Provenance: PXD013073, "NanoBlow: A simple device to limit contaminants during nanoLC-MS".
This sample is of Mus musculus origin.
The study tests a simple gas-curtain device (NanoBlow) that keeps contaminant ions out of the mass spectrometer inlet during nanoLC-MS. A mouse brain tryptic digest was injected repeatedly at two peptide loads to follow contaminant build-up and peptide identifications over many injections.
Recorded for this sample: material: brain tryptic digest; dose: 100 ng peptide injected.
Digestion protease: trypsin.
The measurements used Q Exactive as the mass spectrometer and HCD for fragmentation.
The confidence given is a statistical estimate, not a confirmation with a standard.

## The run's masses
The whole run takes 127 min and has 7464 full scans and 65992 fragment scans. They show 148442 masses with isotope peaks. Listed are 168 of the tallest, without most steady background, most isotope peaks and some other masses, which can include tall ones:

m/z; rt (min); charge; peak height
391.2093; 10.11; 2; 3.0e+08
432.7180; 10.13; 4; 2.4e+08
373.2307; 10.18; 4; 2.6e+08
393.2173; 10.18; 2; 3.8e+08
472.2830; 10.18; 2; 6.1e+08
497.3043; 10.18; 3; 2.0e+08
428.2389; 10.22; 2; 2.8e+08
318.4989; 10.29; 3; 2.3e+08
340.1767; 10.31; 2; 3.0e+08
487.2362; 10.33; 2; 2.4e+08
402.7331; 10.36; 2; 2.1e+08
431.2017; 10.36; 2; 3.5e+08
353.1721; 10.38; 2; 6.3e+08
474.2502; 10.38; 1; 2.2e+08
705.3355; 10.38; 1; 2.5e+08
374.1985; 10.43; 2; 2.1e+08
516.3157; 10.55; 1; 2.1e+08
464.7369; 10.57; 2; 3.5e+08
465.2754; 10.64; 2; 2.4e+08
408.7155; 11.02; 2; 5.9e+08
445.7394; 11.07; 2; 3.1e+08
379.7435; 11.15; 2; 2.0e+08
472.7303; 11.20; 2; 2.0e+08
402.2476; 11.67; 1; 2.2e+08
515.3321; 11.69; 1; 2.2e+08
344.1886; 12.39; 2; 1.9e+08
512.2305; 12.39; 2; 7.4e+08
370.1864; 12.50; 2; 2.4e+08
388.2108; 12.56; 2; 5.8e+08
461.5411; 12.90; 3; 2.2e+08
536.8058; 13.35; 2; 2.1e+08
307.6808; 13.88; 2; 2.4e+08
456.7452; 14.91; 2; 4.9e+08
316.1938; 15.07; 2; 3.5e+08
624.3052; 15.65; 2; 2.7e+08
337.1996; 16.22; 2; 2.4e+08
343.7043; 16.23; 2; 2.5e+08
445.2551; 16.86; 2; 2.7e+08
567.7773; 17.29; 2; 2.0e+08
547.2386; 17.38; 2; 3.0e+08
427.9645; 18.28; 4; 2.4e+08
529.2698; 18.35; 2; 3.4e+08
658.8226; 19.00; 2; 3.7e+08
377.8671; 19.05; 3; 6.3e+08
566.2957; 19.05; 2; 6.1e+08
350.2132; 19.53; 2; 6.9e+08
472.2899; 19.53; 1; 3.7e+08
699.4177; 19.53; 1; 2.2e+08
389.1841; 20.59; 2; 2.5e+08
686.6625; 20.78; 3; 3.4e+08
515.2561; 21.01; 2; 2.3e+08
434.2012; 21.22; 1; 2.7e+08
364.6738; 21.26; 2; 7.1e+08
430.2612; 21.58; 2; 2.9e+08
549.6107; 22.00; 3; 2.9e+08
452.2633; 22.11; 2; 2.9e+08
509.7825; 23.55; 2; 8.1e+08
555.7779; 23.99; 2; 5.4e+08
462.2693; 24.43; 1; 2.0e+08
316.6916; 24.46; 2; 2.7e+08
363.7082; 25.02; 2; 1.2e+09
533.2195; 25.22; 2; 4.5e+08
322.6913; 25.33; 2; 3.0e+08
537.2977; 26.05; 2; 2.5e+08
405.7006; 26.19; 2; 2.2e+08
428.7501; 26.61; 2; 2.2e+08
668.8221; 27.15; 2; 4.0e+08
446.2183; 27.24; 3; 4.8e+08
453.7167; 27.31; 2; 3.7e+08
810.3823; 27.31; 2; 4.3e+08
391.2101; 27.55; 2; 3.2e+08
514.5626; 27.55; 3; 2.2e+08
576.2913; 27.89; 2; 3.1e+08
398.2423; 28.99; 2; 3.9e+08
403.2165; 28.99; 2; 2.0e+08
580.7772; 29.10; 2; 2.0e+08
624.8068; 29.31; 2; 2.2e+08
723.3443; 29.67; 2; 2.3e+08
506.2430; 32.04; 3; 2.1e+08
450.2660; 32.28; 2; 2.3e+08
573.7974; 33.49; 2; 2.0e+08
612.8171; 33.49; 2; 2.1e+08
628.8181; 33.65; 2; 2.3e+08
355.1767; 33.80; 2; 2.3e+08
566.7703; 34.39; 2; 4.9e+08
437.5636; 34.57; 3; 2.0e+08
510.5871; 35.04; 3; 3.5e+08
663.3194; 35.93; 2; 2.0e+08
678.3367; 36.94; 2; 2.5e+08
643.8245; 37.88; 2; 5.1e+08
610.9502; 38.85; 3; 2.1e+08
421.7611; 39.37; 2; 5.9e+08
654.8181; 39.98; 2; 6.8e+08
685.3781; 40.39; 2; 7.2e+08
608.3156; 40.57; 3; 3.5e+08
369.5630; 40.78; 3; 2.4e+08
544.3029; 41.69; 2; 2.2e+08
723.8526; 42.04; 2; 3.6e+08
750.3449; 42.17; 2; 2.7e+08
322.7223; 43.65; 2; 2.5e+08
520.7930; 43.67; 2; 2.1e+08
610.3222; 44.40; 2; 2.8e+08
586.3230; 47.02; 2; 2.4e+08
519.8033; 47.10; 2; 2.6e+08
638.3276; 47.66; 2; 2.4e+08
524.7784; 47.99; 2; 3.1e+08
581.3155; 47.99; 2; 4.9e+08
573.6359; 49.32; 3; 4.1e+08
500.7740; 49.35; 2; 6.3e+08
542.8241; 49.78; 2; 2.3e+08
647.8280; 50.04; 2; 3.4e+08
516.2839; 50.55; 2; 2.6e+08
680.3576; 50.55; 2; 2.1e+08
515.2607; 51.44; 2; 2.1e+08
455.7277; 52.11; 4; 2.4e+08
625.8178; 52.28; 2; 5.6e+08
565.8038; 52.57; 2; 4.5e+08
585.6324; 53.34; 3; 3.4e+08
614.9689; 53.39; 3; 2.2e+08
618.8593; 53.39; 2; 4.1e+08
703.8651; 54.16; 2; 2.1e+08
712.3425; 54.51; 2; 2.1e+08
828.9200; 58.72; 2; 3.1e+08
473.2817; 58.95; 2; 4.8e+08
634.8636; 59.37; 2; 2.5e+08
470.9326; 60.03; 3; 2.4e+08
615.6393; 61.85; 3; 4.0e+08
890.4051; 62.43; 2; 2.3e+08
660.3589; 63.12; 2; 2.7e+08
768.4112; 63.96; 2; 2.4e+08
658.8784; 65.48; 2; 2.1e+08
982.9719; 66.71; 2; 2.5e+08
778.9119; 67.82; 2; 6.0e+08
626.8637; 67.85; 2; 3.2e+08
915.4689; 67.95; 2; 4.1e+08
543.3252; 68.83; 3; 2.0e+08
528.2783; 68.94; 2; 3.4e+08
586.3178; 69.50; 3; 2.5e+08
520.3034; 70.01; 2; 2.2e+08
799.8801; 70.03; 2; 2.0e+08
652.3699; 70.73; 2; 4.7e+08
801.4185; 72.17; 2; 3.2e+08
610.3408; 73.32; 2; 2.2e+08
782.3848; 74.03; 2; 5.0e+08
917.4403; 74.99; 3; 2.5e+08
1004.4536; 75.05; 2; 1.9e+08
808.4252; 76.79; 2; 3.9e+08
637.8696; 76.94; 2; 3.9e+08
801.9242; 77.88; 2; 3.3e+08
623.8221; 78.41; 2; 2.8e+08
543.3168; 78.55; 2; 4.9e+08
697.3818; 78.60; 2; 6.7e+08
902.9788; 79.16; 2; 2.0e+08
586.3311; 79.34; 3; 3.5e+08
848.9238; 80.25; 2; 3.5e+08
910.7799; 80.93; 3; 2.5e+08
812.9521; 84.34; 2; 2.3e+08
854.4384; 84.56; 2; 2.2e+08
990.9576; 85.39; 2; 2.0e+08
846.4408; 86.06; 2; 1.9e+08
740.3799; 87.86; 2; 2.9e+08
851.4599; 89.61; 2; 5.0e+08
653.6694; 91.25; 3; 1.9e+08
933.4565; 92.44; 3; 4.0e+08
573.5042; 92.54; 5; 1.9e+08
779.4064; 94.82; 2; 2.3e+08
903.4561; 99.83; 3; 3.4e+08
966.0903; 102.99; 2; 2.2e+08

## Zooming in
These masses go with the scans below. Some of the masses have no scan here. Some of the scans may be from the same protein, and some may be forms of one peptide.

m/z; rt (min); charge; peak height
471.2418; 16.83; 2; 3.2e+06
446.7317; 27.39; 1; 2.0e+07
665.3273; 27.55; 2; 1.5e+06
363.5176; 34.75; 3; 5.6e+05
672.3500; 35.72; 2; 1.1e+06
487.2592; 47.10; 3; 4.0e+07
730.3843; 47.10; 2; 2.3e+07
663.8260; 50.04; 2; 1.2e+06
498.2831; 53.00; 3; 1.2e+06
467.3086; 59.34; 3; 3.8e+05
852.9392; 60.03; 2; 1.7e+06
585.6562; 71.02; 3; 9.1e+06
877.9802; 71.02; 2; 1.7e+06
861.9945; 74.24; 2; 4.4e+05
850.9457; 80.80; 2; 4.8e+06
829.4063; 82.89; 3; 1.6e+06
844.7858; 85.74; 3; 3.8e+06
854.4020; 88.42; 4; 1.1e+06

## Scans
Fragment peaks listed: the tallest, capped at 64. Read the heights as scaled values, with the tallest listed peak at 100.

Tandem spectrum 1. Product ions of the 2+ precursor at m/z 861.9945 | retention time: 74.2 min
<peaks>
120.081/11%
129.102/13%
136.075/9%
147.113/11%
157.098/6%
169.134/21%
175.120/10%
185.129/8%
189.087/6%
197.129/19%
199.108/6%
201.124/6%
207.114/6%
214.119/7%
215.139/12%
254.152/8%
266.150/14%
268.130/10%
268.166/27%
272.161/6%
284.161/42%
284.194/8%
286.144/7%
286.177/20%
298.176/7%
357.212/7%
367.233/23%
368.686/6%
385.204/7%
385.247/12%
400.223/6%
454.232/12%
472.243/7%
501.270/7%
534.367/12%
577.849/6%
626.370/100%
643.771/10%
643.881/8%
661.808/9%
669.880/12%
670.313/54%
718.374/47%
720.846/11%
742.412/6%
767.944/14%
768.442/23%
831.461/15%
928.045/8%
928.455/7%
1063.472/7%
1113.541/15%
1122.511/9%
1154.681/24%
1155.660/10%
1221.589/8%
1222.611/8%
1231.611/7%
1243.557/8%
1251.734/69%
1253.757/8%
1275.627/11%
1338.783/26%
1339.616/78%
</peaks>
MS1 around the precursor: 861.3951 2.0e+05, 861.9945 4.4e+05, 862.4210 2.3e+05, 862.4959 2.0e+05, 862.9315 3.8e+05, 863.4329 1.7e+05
Possible identities:
1) STPVSPPLLLPATGGTSK, 0.90
From: Gamma-aminobutyric acid receptor subunit alpha-6 (Gabra6, P16305)
Identified fragments: 147.113: y1; 718.374: y8; 831.461: y9; 1154.681: y12; 577.849: y12(2+); 1251.734: y13; 626.370: y13(2+); 1338.783: y14; 669.880: y14(2+); 767.944: y16(2+); 189.087: b2; 286.144: b3; 385.204: b4; 472.243: b5; 129.102: y1-18; 268.130: b3-18; 454.232: b5-18; 1155.660: b12-18; 357.212: a4; 266.150: internal-PVS-18; 284.161: internal-PVS; 298.176: internal-TPV; 534.367: internal-PPLLL; 768.442: y16(2+) iso1

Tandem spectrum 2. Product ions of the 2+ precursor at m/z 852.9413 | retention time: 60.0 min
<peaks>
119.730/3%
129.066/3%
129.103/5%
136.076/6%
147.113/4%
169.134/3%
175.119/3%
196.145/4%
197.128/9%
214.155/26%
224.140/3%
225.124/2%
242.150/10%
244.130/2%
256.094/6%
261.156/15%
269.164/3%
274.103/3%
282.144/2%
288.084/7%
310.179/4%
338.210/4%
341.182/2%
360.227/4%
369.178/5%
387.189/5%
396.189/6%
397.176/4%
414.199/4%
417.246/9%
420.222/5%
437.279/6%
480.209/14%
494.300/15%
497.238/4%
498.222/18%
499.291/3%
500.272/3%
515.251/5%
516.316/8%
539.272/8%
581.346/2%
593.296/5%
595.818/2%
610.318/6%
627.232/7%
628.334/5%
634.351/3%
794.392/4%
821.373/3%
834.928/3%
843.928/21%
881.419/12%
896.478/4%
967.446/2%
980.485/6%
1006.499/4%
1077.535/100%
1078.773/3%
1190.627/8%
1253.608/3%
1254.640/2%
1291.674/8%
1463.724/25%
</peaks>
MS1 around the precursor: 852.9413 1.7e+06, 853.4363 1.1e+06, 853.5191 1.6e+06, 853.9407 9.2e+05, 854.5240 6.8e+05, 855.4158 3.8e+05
Possible identities:
1) QIGDTLPVSC[+57.0215]TISASR, 0.99
From: CD166 antigen (Alcam, Q61490)
Identified fragments: 175.119: y1; 420.222: y4; 634.351: y6; 794.392: y7; 881.419: y8; 980.485: y9; 1077.535: y10; 539.272: y10(2+); 1190.627: y11; 595.818: y11(2+); 1291.674: y12; 1463.724: y14; 242.150: b2; 414.199: b4; 515.251: b5; 628.334: b6; 224.140: b2-18; 225.124: b2-17; 282.144: b3-17; 396.189: b4-18; 397.176: b4-17; 497.238: b5-18; 498.222: b5-17; 610.318: b6-18; 214.155: a2; 843.928: prec-18(2+); 169.134: internal-PV-28; 197.128: internal-PV; 256.094: internal-GDT-18; 274.103: internal-GDT; 387.189: internal-IGDT

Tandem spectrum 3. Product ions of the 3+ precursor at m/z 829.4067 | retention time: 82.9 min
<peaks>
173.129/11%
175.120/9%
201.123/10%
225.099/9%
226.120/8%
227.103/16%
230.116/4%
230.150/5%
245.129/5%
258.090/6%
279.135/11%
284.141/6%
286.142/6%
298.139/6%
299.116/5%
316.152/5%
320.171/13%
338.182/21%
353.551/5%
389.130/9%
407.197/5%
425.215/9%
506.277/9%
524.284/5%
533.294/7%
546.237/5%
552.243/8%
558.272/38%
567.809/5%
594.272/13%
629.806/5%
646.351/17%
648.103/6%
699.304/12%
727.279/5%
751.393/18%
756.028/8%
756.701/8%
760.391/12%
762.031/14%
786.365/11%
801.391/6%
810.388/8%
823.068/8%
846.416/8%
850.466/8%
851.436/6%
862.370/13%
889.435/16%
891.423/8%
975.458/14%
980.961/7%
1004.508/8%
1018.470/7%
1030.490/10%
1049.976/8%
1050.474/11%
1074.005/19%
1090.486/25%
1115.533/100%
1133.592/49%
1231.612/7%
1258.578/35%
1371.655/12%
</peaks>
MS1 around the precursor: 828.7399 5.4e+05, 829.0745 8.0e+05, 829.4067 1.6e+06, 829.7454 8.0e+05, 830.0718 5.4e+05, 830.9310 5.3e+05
Possible identities:
1) DEGHLFYIDPAIPEENPSLSSR, 0.99
From: Diacylglycerol lipase-alpha (Dagla, Q6WQJ1)
Identified fragments: 175.120: y1; 646.351: y6; 760.391: y7; 889.435: y8; 1018.470: y9; 1115.533: y10; 558.272: y10(2+); 552.243: b5; 699.304: b6; 862.370: b7; 975.458: b8; 1090.486: b9; 594.272: b10(2+); 1258.578: b11; 1371.655: b12; 245.129: y2-17; 173.129: internal-SL-28; 201.123: internal-SL; 227.103: internal-PE

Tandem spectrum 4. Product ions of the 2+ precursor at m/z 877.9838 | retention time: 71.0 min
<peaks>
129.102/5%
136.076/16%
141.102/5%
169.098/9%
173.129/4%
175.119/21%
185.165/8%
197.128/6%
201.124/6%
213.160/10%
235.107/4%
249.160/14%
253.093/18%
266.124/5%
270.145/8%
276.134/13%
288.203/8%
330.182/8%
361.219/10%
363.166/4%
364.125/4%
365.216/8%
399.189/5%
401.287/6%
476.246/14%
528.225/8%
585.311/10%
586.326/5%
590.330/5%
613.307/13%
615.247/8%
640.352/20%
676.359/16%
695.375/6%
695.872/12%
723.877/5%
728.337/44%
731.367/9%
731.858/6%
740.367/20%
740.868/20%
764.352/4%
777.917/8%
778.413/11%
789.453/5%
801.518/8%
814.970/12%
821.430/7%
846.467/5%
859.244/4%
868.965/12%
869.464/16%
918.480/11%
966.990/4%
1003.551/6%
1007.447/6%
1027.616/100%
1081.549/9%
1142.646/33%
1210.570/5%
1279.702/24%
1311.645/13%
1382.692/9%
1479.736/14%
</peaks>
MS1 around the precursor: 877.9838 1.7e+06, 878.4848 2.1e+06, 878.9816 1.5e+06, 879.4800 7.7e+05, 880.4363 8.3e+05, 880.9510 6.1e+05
Possible identities:
1) LSFQHDPETSVLILR, 0.99
From: Neutral alpha-glucosidase AB (Ganab, Q8BHN3)
Identified fragments: 175.119: y1; 288.203: y2; 401.287: y3; 801.518: y7; 1027.616: y9; 1142.646: y10; 1279.702: y11; 640.352: y11(2+); 777.917: y13(2+); 821.430: y14(2+); 201.124: b2; 476.246: b4; 613.307: b5; 728.337: b6; 695.375: y12-18(2+); 695.872: y12-17(2+); 330.182: b3-18; 173.129: a2; 585.311: a5; 868.965: prec-18(2+); 869.464: prec-17(2+); 185.165: internal-VL-28; 213.160: internal-VL; 235.107: internal-SF; 253.093: internal-HD; 266.124: internal-QH; 276.134: internal-FQ; 363.166: internal-SFQ; 778.413: y13(2+) iso1

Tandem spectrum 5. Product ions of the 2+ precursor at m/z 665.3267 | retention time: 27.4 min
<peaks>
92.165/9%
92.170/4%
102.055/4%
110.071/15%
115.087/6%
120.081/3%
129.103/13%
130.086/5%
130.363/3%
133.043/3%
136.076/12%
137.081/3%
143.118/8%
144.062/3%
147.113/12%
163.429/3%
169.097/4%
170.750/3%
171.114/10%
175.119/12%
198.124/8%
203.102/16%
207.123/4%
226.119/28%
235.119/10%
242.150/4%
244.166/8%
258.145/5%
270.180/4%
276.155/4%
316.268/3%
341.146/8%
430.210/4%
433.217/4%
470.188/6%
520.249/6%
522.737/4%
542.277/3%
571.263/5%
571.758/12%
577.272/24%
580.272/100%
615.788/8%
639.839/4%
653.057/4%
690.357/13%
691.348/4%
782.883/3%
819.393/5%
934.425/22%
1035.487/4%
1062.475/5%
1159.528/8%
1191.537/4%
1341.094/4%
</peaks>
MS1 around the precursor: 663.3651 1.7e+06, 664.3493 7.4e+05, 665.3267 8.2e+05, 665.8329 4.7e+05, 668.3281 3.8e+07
Possible identities:
1) VAPQDELGSGGGSR, 0.99
From: Calcium/calmodulin-dependent protein kinase kinase 2 (Camkk2, Q8C078)
Identified fragments: 175.119: y1; 433.217: y5; 520.249: y6; 577.272: y7; 690.357: y8; 819.393: y9; 934.425: y10; 1062.475: y11; 1159.528: y12; 580.272: y12(2+); 615.788: y13(2+); 171.114: b2; 522.737: y11-18(2+); 571.263: y12-18(2+); 571.758: y12-17(2+); 143.118: a2; 169.097: internal-AP; 198.124: internal-PQ-28; 226.119: internal-PQ; 258.145: internal-LGS; 341.146: internal-PQD; 470.188: internal-PQDE; 102.055: imm. E

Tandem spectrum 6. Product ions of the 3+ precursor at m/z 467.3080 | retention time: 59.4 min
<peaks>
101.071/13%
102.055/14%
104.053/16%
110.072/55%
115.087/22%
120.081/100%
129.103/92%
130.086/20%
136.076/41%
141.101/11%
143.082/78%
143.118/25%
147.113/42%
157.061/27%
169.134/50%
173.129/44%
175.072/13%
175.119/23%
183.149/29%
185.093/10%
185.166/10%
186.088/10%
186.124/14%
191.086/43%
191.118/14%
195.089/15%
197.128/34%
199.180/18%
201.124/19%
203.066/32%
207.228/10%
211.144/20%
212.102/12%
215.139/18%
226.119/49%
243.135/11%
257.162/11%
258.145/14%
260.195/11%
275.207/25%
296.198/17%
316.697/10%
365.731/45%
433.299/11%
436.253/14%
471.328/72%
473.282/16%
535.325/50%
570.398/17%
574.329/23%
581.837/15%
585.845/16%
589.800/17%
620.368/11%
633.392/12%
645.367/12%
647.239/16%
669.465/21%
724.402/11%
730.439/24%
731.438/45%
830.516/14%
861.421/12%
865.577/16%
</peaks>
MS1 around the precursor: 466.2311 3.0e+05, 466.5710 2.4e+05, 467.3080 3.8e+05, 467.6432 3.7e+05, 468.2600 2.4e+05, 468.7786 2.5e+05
Possible identities:
1) VPIPQPVVVPVKK, 0.99
From: MKIAA0044 protein (Ppp2r5c, Q6ZQK4)
Identified fragments: 147.113: y1; 275.207: y2; 471.328: y4; 570.398: y5; 669.465: y6; 865.577: y8; 433.299: y8(2+); 197.128: b2; 535.325: b5; 731.438: b7; 830.516: b8; 129.103: y1-18; 130.086: y1-17; 169.134: a2; 296.198: internal-PVV; 436.253: internal-PIPQ; 101.071: imm. Q

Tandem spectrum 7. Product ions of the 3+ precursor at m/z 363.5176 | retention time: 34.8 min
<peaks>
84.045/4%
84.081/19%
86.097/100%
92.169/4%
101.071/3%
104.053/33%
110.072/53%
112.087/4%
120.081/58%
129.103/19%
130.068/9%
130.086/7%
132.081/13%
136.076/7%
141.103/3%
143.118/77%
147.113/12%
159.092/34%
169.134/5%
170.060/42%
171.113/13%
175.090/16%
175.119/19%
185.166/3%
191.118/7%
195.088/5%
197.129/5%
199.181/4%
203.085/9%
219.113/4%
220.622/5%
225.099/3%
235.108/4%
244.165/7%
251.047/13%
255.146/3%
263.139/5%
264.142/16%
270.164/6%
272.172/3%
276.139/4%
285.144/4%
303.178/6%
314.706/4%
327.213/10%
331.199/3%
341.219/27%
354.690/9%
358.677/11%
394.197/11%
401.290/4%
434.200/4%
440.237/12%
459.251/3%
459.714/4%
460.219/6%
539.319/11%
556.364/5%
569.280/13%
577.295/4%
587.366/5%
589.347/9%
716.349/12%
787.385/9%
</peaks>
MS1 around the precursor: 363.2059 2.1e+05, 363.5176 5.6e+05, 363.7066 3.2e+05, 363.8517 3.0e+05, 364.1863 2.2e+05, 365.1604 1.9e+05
Possible identities:
1) GLMAFEHQR, 0.99
From: Neutral alpha-glucosidase AB (Ganab, Q8BHN3)
Identified fragments: 175.119: y1; 303.178: y2; 440.237: y3; 220.622: y3(2+); 569.280: y4; 285.144: y4(2+); 716.349: y5; 358.677: y5(2+); 787.385: y6; 394.197: y6(2+); 459.714: y7(2+); 171.113: b2; 276.139: y4-18(2+); 143.118: a2; 175.090: internal-MA-28; 191.118: internal-AF-28; 203.085: internal-MA; 219.113: internal-AF; 84.045: imm. E-18; 86.097: imm. L/I; 101.071: imm. Q; 104.053: imm. M; 110.072: imm. H; 112.087: imm. R-17; 120.081: imm. F

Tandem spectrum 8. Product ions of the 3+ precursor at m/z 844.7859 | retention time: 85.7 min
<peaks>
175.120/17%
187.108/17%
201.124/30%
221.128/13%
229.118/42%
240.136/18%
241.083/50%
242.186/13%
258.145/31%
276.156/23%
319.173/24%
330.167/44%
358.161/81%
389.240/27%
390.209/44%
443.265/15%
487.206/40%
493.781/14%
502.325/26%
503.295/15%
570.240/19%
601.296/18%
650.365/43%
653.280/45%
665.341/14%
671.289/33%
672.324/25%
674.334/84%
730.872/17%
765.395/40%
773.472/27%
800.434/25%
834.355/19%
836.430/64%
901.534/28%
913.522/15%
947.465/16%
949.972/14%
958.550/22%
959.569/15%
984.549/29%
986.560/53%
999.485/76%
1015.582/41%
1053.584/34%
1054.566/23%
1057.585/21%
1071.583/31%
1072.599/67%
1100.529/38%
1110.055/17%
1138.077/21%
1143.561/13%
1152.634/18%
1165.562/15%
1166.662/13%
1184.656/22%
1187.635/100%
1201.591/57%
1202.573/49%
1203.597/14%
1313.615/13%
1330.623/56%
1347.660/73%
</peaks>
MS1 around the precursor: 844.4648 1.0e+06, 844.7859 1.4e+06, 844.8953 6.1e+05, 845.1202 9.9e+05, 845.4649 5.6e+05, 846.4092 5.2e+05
Possible identities: no confident match

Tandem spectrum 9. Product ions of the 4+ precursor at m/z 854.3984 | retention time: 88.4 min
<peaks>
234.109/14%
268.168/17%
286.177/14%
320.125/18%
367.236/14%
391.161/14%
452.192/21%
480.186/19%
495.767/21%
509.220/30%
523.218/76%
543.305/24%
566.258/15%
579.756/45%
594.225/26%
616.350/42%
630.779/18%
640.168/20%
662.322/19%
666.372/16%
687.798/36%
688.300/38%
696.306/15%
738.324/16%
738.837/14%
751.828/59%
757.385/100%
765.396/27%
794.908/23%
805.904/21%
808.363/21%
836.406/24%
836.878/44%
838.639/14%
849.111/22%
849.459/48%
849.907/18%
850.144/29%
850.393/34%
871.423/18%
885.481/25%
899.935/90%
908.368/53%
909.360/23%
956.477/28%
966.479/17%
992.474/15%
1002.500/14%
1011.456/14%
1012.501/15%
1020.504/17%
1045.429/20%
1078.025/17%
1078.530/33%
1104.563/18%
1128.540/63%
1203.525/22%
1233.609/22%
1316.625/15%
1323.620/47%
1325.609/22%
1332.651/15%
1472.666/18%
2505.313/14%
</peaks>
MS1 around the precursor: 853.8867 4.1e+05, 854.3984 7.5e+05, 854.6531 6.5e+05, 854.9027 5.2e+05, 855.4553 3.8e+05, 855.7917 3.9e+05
Possible identities:
1) EGSSHNWQ[-17.0265]HITDQIGMFC[+57.0215]FTGLKPEQVER, 0.20
2) EGSSHN[-17.0265]WQHITDQIGMFC[+57.0215]FTGLKPEQVER, 0.05
Positional isomers that this scan does not fully resolve.
From: Aspartate aminotransferase, mitochondrial (Got2, P05202), if the peptide is right
Identified fragments (top candidate): 757.385: y6; 885.481: y7; 805.904: y13(2+); 871.423: y14(2+); 899.935: y15(2+); 956.477: y16(2+); 1020.504: y17(2+); 1078.025: y18(2+); 1128.540: y19(2+); 909.360: b8; 630.779: b11(2+); 480.186: b5-18; 594.225: b6-18; 849.907: prec-18(4+); 850.144: prec-17(4+); 850.393: prec-17(4+) iso1; 1078.530: y18(2+) iso1

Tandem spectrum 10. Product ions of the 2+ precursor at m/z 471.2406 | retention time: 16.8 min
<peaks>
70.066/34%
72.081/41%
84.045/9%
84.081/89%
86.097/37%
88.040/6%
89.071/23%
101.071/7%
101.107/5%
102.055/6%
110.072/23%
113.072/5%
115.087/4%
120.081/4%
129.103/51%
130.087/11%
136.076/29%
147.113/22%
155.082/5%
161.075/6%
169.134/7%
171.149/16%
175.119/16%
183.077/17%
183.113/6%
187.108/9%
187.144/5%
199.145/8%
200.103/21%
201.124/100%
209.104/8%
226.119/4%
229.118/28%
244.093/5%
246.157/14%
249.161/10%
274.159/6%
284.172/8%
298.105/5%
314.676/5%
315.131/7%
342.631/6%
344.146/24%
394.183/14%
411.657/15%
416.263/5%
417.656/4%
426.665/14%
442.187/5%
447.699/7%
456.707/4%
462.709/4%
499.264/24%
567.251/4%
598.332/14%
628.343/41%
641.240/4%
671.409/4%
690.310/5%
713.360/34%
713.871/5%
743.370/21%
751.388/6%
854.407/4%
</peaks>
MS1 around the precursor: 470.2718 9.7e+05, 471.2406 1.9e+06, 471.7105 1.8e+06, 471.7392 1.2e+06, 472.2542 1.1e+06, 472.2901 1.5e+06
Possible identities:
1) DLDVGGTHK, 0.99
From: DnaJ homolog subfamily B member 2 (Dnajb2, Q9QYI5)
Identified fragments: 147.113: y1; 284.172: y2; 499.264: y5; 598.332: y6; 713.360: y7; 229.118: b2; 344.146: b3; 129.103: y1-18; 130.087: y1-17; 88.040: a1; 201.124: a2; 72.081: imm. V; 84.081: imm. K-17; 86.097: imm. L/I; 101.107: imm. K; 110.072: imm. H

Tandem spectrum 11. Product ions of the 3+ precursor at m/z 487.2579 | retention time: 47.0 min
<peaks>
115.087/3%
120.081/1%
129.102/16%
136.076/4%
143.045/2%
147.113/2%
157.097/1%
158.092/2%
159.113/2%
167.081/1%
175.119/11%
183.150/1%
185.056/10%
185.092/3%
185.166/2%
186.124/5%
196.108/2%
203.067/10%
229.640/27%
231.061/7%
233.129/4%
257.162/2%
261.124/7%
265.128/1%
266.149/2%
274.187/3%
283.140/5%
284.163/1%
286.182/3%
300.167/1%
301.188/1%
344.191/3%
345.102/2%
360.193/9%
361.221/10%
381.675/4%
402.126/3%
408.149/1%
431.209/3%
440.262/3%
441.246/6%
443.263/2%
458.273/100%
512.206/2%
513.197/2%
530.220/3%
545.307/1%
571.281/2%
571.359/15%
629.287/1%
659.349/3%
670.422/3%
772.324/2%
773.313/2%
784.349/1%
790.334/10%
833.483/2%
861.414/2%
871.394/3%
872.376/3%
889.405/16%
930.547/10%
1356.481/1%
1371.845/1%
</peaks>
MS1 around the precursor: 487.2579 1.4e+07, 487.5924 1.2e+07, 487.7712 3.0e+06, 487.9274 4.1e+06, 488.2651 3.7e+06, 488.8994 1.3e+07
Possible identities:
1) DDNGKPYVLPSVR, 0.99
From: Aspartate aminotransferase, mitochondrial (Got2, P05202)
Identified fragments: 175.119: y1; 274.187: y2; 361.221: y3; 458.273: y4; 229.640: y4(2+); 571.359: y5; 286.182: y5(2+); 670.422: y6; 833.483: y7; 930.547: y8; 231.061: b2; 345.102: b3; 402.126: b4; 530.220: b5; 790.334: b7; 889.405: b8; 158.092: y1-17; 257.162: y2-17; 344.191: y3-17; 440.262: y4-18; 441.246: y4-17; 512.206: b5-18; 513.197: b5-17; 772.324: b7-18; 773.313: b7-17; 871.394: b8-18; 872.376: b8-17; 203.067: a2; 861.414: a8; 157.097: internal-PS-28; 167.081: internal-PS-18; 185.092: internal-PS; 186.124: internal-GK; 233.129: internal-PY-28; 261.124: internal-PY; 266.149: internal-PSV-18; 284.163: internal-PSV; 300.167: internal-NGK; 360.193: internal-PYV; 136.076: imm. Y

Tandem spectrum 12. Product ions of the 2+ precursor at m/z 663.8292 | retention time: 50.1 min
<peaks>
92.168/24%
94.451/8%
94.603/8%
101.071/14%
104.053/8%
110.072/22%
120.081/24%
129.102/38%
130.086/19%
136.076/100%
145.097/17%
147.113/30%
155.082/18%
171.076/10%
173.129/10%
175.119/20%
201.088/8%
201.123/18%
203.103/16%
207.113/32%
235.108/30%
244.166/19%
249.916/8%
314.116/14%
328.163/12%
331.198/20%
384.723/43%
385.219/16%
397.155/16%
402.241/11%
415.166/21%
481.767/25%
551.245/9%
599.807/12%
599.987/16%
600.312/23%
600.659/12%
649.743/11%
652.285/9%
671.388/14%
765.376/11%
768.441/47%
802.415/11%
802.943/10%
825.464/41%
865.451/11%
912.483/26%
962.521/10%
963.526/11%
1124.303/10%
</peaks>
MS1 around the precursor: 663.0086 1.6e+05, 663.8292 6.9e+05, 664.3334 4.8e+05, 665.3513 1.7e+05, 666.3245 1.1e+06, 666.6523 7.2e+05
Possible identities:
1) [-17.0265]-QMATSGPPTAGGLR, 0.99
From: Small VCP/p97-interacting protein (Svip, Q3UZP4)
Identified fragments: 175.119: y1; 402.241: y4; 671.388: y7; 768.441: y8; 384.723: y8(2+); 825.464: y9; 912.483: y10; 314.116: b3; 415.166: b4; 385.219: y4-17; 599.807: y13-17(2+); 397.155: b4-18; 101.071: imm. Q; 104.053: imm. M

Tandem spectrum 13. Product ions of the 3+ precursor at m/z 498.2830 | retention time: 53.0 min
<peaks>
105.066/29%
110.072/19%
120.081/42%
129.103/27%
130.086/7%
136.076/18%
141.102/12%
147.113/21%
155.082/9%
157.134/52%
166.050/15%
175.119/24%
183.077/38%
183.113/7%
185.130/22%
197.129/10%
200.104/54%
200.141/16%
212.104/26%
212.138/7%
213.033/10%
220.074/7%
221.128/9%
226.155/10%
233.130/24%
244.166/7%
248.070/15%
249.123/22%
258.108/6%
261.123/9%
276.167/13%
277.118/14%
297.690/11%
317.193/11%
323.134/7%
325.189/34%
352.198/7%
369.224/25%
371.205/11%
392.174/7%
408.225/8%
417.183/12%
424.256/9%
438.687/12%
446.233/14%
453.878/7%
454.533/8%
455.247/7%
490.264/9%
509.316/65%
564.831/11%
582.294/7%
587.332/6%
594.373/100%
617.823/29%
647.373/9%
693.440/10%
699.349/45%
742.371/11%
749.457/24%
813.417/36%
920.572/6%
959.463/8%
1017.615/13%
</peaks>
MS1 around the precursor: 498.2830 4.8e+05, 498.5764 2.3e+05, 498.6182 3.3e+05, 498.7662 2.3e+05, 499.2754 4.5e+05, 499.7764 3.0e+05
Possible identities:
1) AQFEPNLVPKPPR, 0.99
From: Diacylglycerol lipase-alpha (Dagla, Q6WQJ1)
Identified fragments: 175.119: y1; 369.224: y3; 594.373: y5; 297.690: y5(2+); 693.440: y6; 920.572: y8; 1017.615: y9; 509.316: y9(2+); 647.373: y11(2+); 200.104: b2; 352.198: y3-17; 564.831: y10-18(2+); 183.077: b2-17; 325.189: internal-PNL; 424.256: internal-PNLV; 120.081: imm. F

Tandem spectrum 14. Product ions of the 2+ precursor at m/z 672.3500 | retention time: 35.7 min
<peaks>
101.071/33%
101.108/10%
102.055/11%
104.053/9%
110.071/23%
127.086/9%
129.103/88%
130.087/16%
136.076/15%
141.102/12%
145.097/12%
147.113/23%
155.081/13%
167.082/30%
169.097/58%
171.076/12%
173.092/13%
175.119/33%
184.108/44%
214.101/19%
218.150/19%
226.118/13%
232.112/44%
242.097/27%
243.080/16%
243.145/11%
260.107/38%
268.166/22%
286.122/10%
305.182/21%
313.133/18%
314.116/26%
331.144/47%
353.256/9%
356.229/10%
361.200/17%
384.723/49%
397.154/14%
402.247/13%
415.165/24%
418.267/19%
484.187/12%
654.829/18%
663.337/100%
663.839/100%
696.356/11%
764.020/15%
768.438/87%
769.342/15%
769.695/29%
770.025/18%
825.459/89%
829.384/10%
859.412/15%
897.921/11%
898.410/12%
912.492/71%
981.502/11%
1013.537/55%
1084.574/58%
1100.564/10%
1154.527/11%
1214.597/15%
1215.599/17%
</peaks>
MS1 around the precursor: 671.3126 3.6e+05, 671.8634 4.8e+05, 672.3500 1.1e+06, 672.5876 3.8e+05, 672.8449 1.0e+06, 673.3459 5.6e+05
Compared with scan 12, the neutral mass is about 17.04 Da heavier. Recurring here: that scan's y1, y4, y8, y8(2+), y9 and y10.
Possible identities:
1) QMATSGPPTAGGLR, 0.99
From: Small VCP/p97-interacting protein (Svip, Q3UZP4)
Identified fragments: 175.119: y1; 402.247: y4; 768.438: y8; 384.723: y8(2+); 825.459: y9; 912.492: y10; 1013.537: y11; 1084.574: y12; 260.107: b2; 331.144: b3; 242.097: b2-18; 243.080: b2-17; 313.133: b3-18; 314.116: b3-17; 415.165: b4-17; 101.071: a1; 232.112: a2; 663.337: prec-18(2+); 127.086: internal-GP-28; 145.097: internal-AT-28; 155.081: internal-GP; 173.092: internal-AT; 104.053: imm. M; 663.839: prec-18(2+) iso1

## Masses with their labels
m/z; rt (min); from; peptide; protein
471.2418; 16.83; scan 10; DLDVGGTHK; Dnajb2
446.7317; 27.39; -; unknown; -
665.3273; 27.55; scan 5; VAPQDELGSGGGSR; Camkk2
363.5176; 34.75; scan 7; GLMAFEHQR; Ganab
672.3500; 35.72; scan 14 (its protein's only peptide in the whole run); QMATSGPPTAGGLR; Svip (rests on one peptide)
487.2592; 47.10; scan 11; DDNGKPYVLPSVR; Got2
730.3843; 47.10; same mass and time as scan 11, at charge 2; DDNGKPYVLPSVR; Got2
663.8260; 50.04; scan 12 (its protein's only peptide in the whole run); [-17.0265]-QMATSGPPTAGGLR; Svip (rests on one peptide)
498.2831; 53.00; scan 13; AQFEPNLVPKPPR; Dagla
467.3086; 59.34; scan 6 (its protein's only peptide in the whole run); VPIPQPVVVPVKK; Ppp2r5c (rests on one peptide)
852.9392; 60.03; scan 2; QIGDTLPVSC[+57.0215]TISASR; Alcam
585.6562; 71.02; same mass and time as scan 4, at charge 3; LSFQHDPETSVLILR; Ganab
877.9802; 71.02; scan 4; LSFQHDPETSVLILR; Ganab
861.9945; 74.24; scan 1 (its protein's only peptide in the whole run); STPVSPPLLLPATGGTSK; Gabra6 (rests on one peptide)
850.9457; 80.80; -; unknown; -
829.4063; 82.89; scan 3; DEGHLFYIDPAIPEENPSLSSR; Dagla
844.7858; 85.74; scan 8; unknown; -
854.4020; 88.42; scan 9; EGSSHNWQ[-17.0265]HITDQIGMFC[+57.0215]FTGLKPEQVER (only a guess); Got2, if the peptide is right

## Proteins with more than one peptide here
- Scans 3 and 13: 2 peptides of Diacylglycerol lipase-alpha (Dagla, Q6WQJ1). These scans cover residues 818-839 and 964-976 of its 1044 residues.
- Scans 4 and 7: 2 peptides of Neutral alpha-glucosidase AB (Ganab, Q8BHN3). These scans cover residues 174-182 and 915-929 of its 944 residues.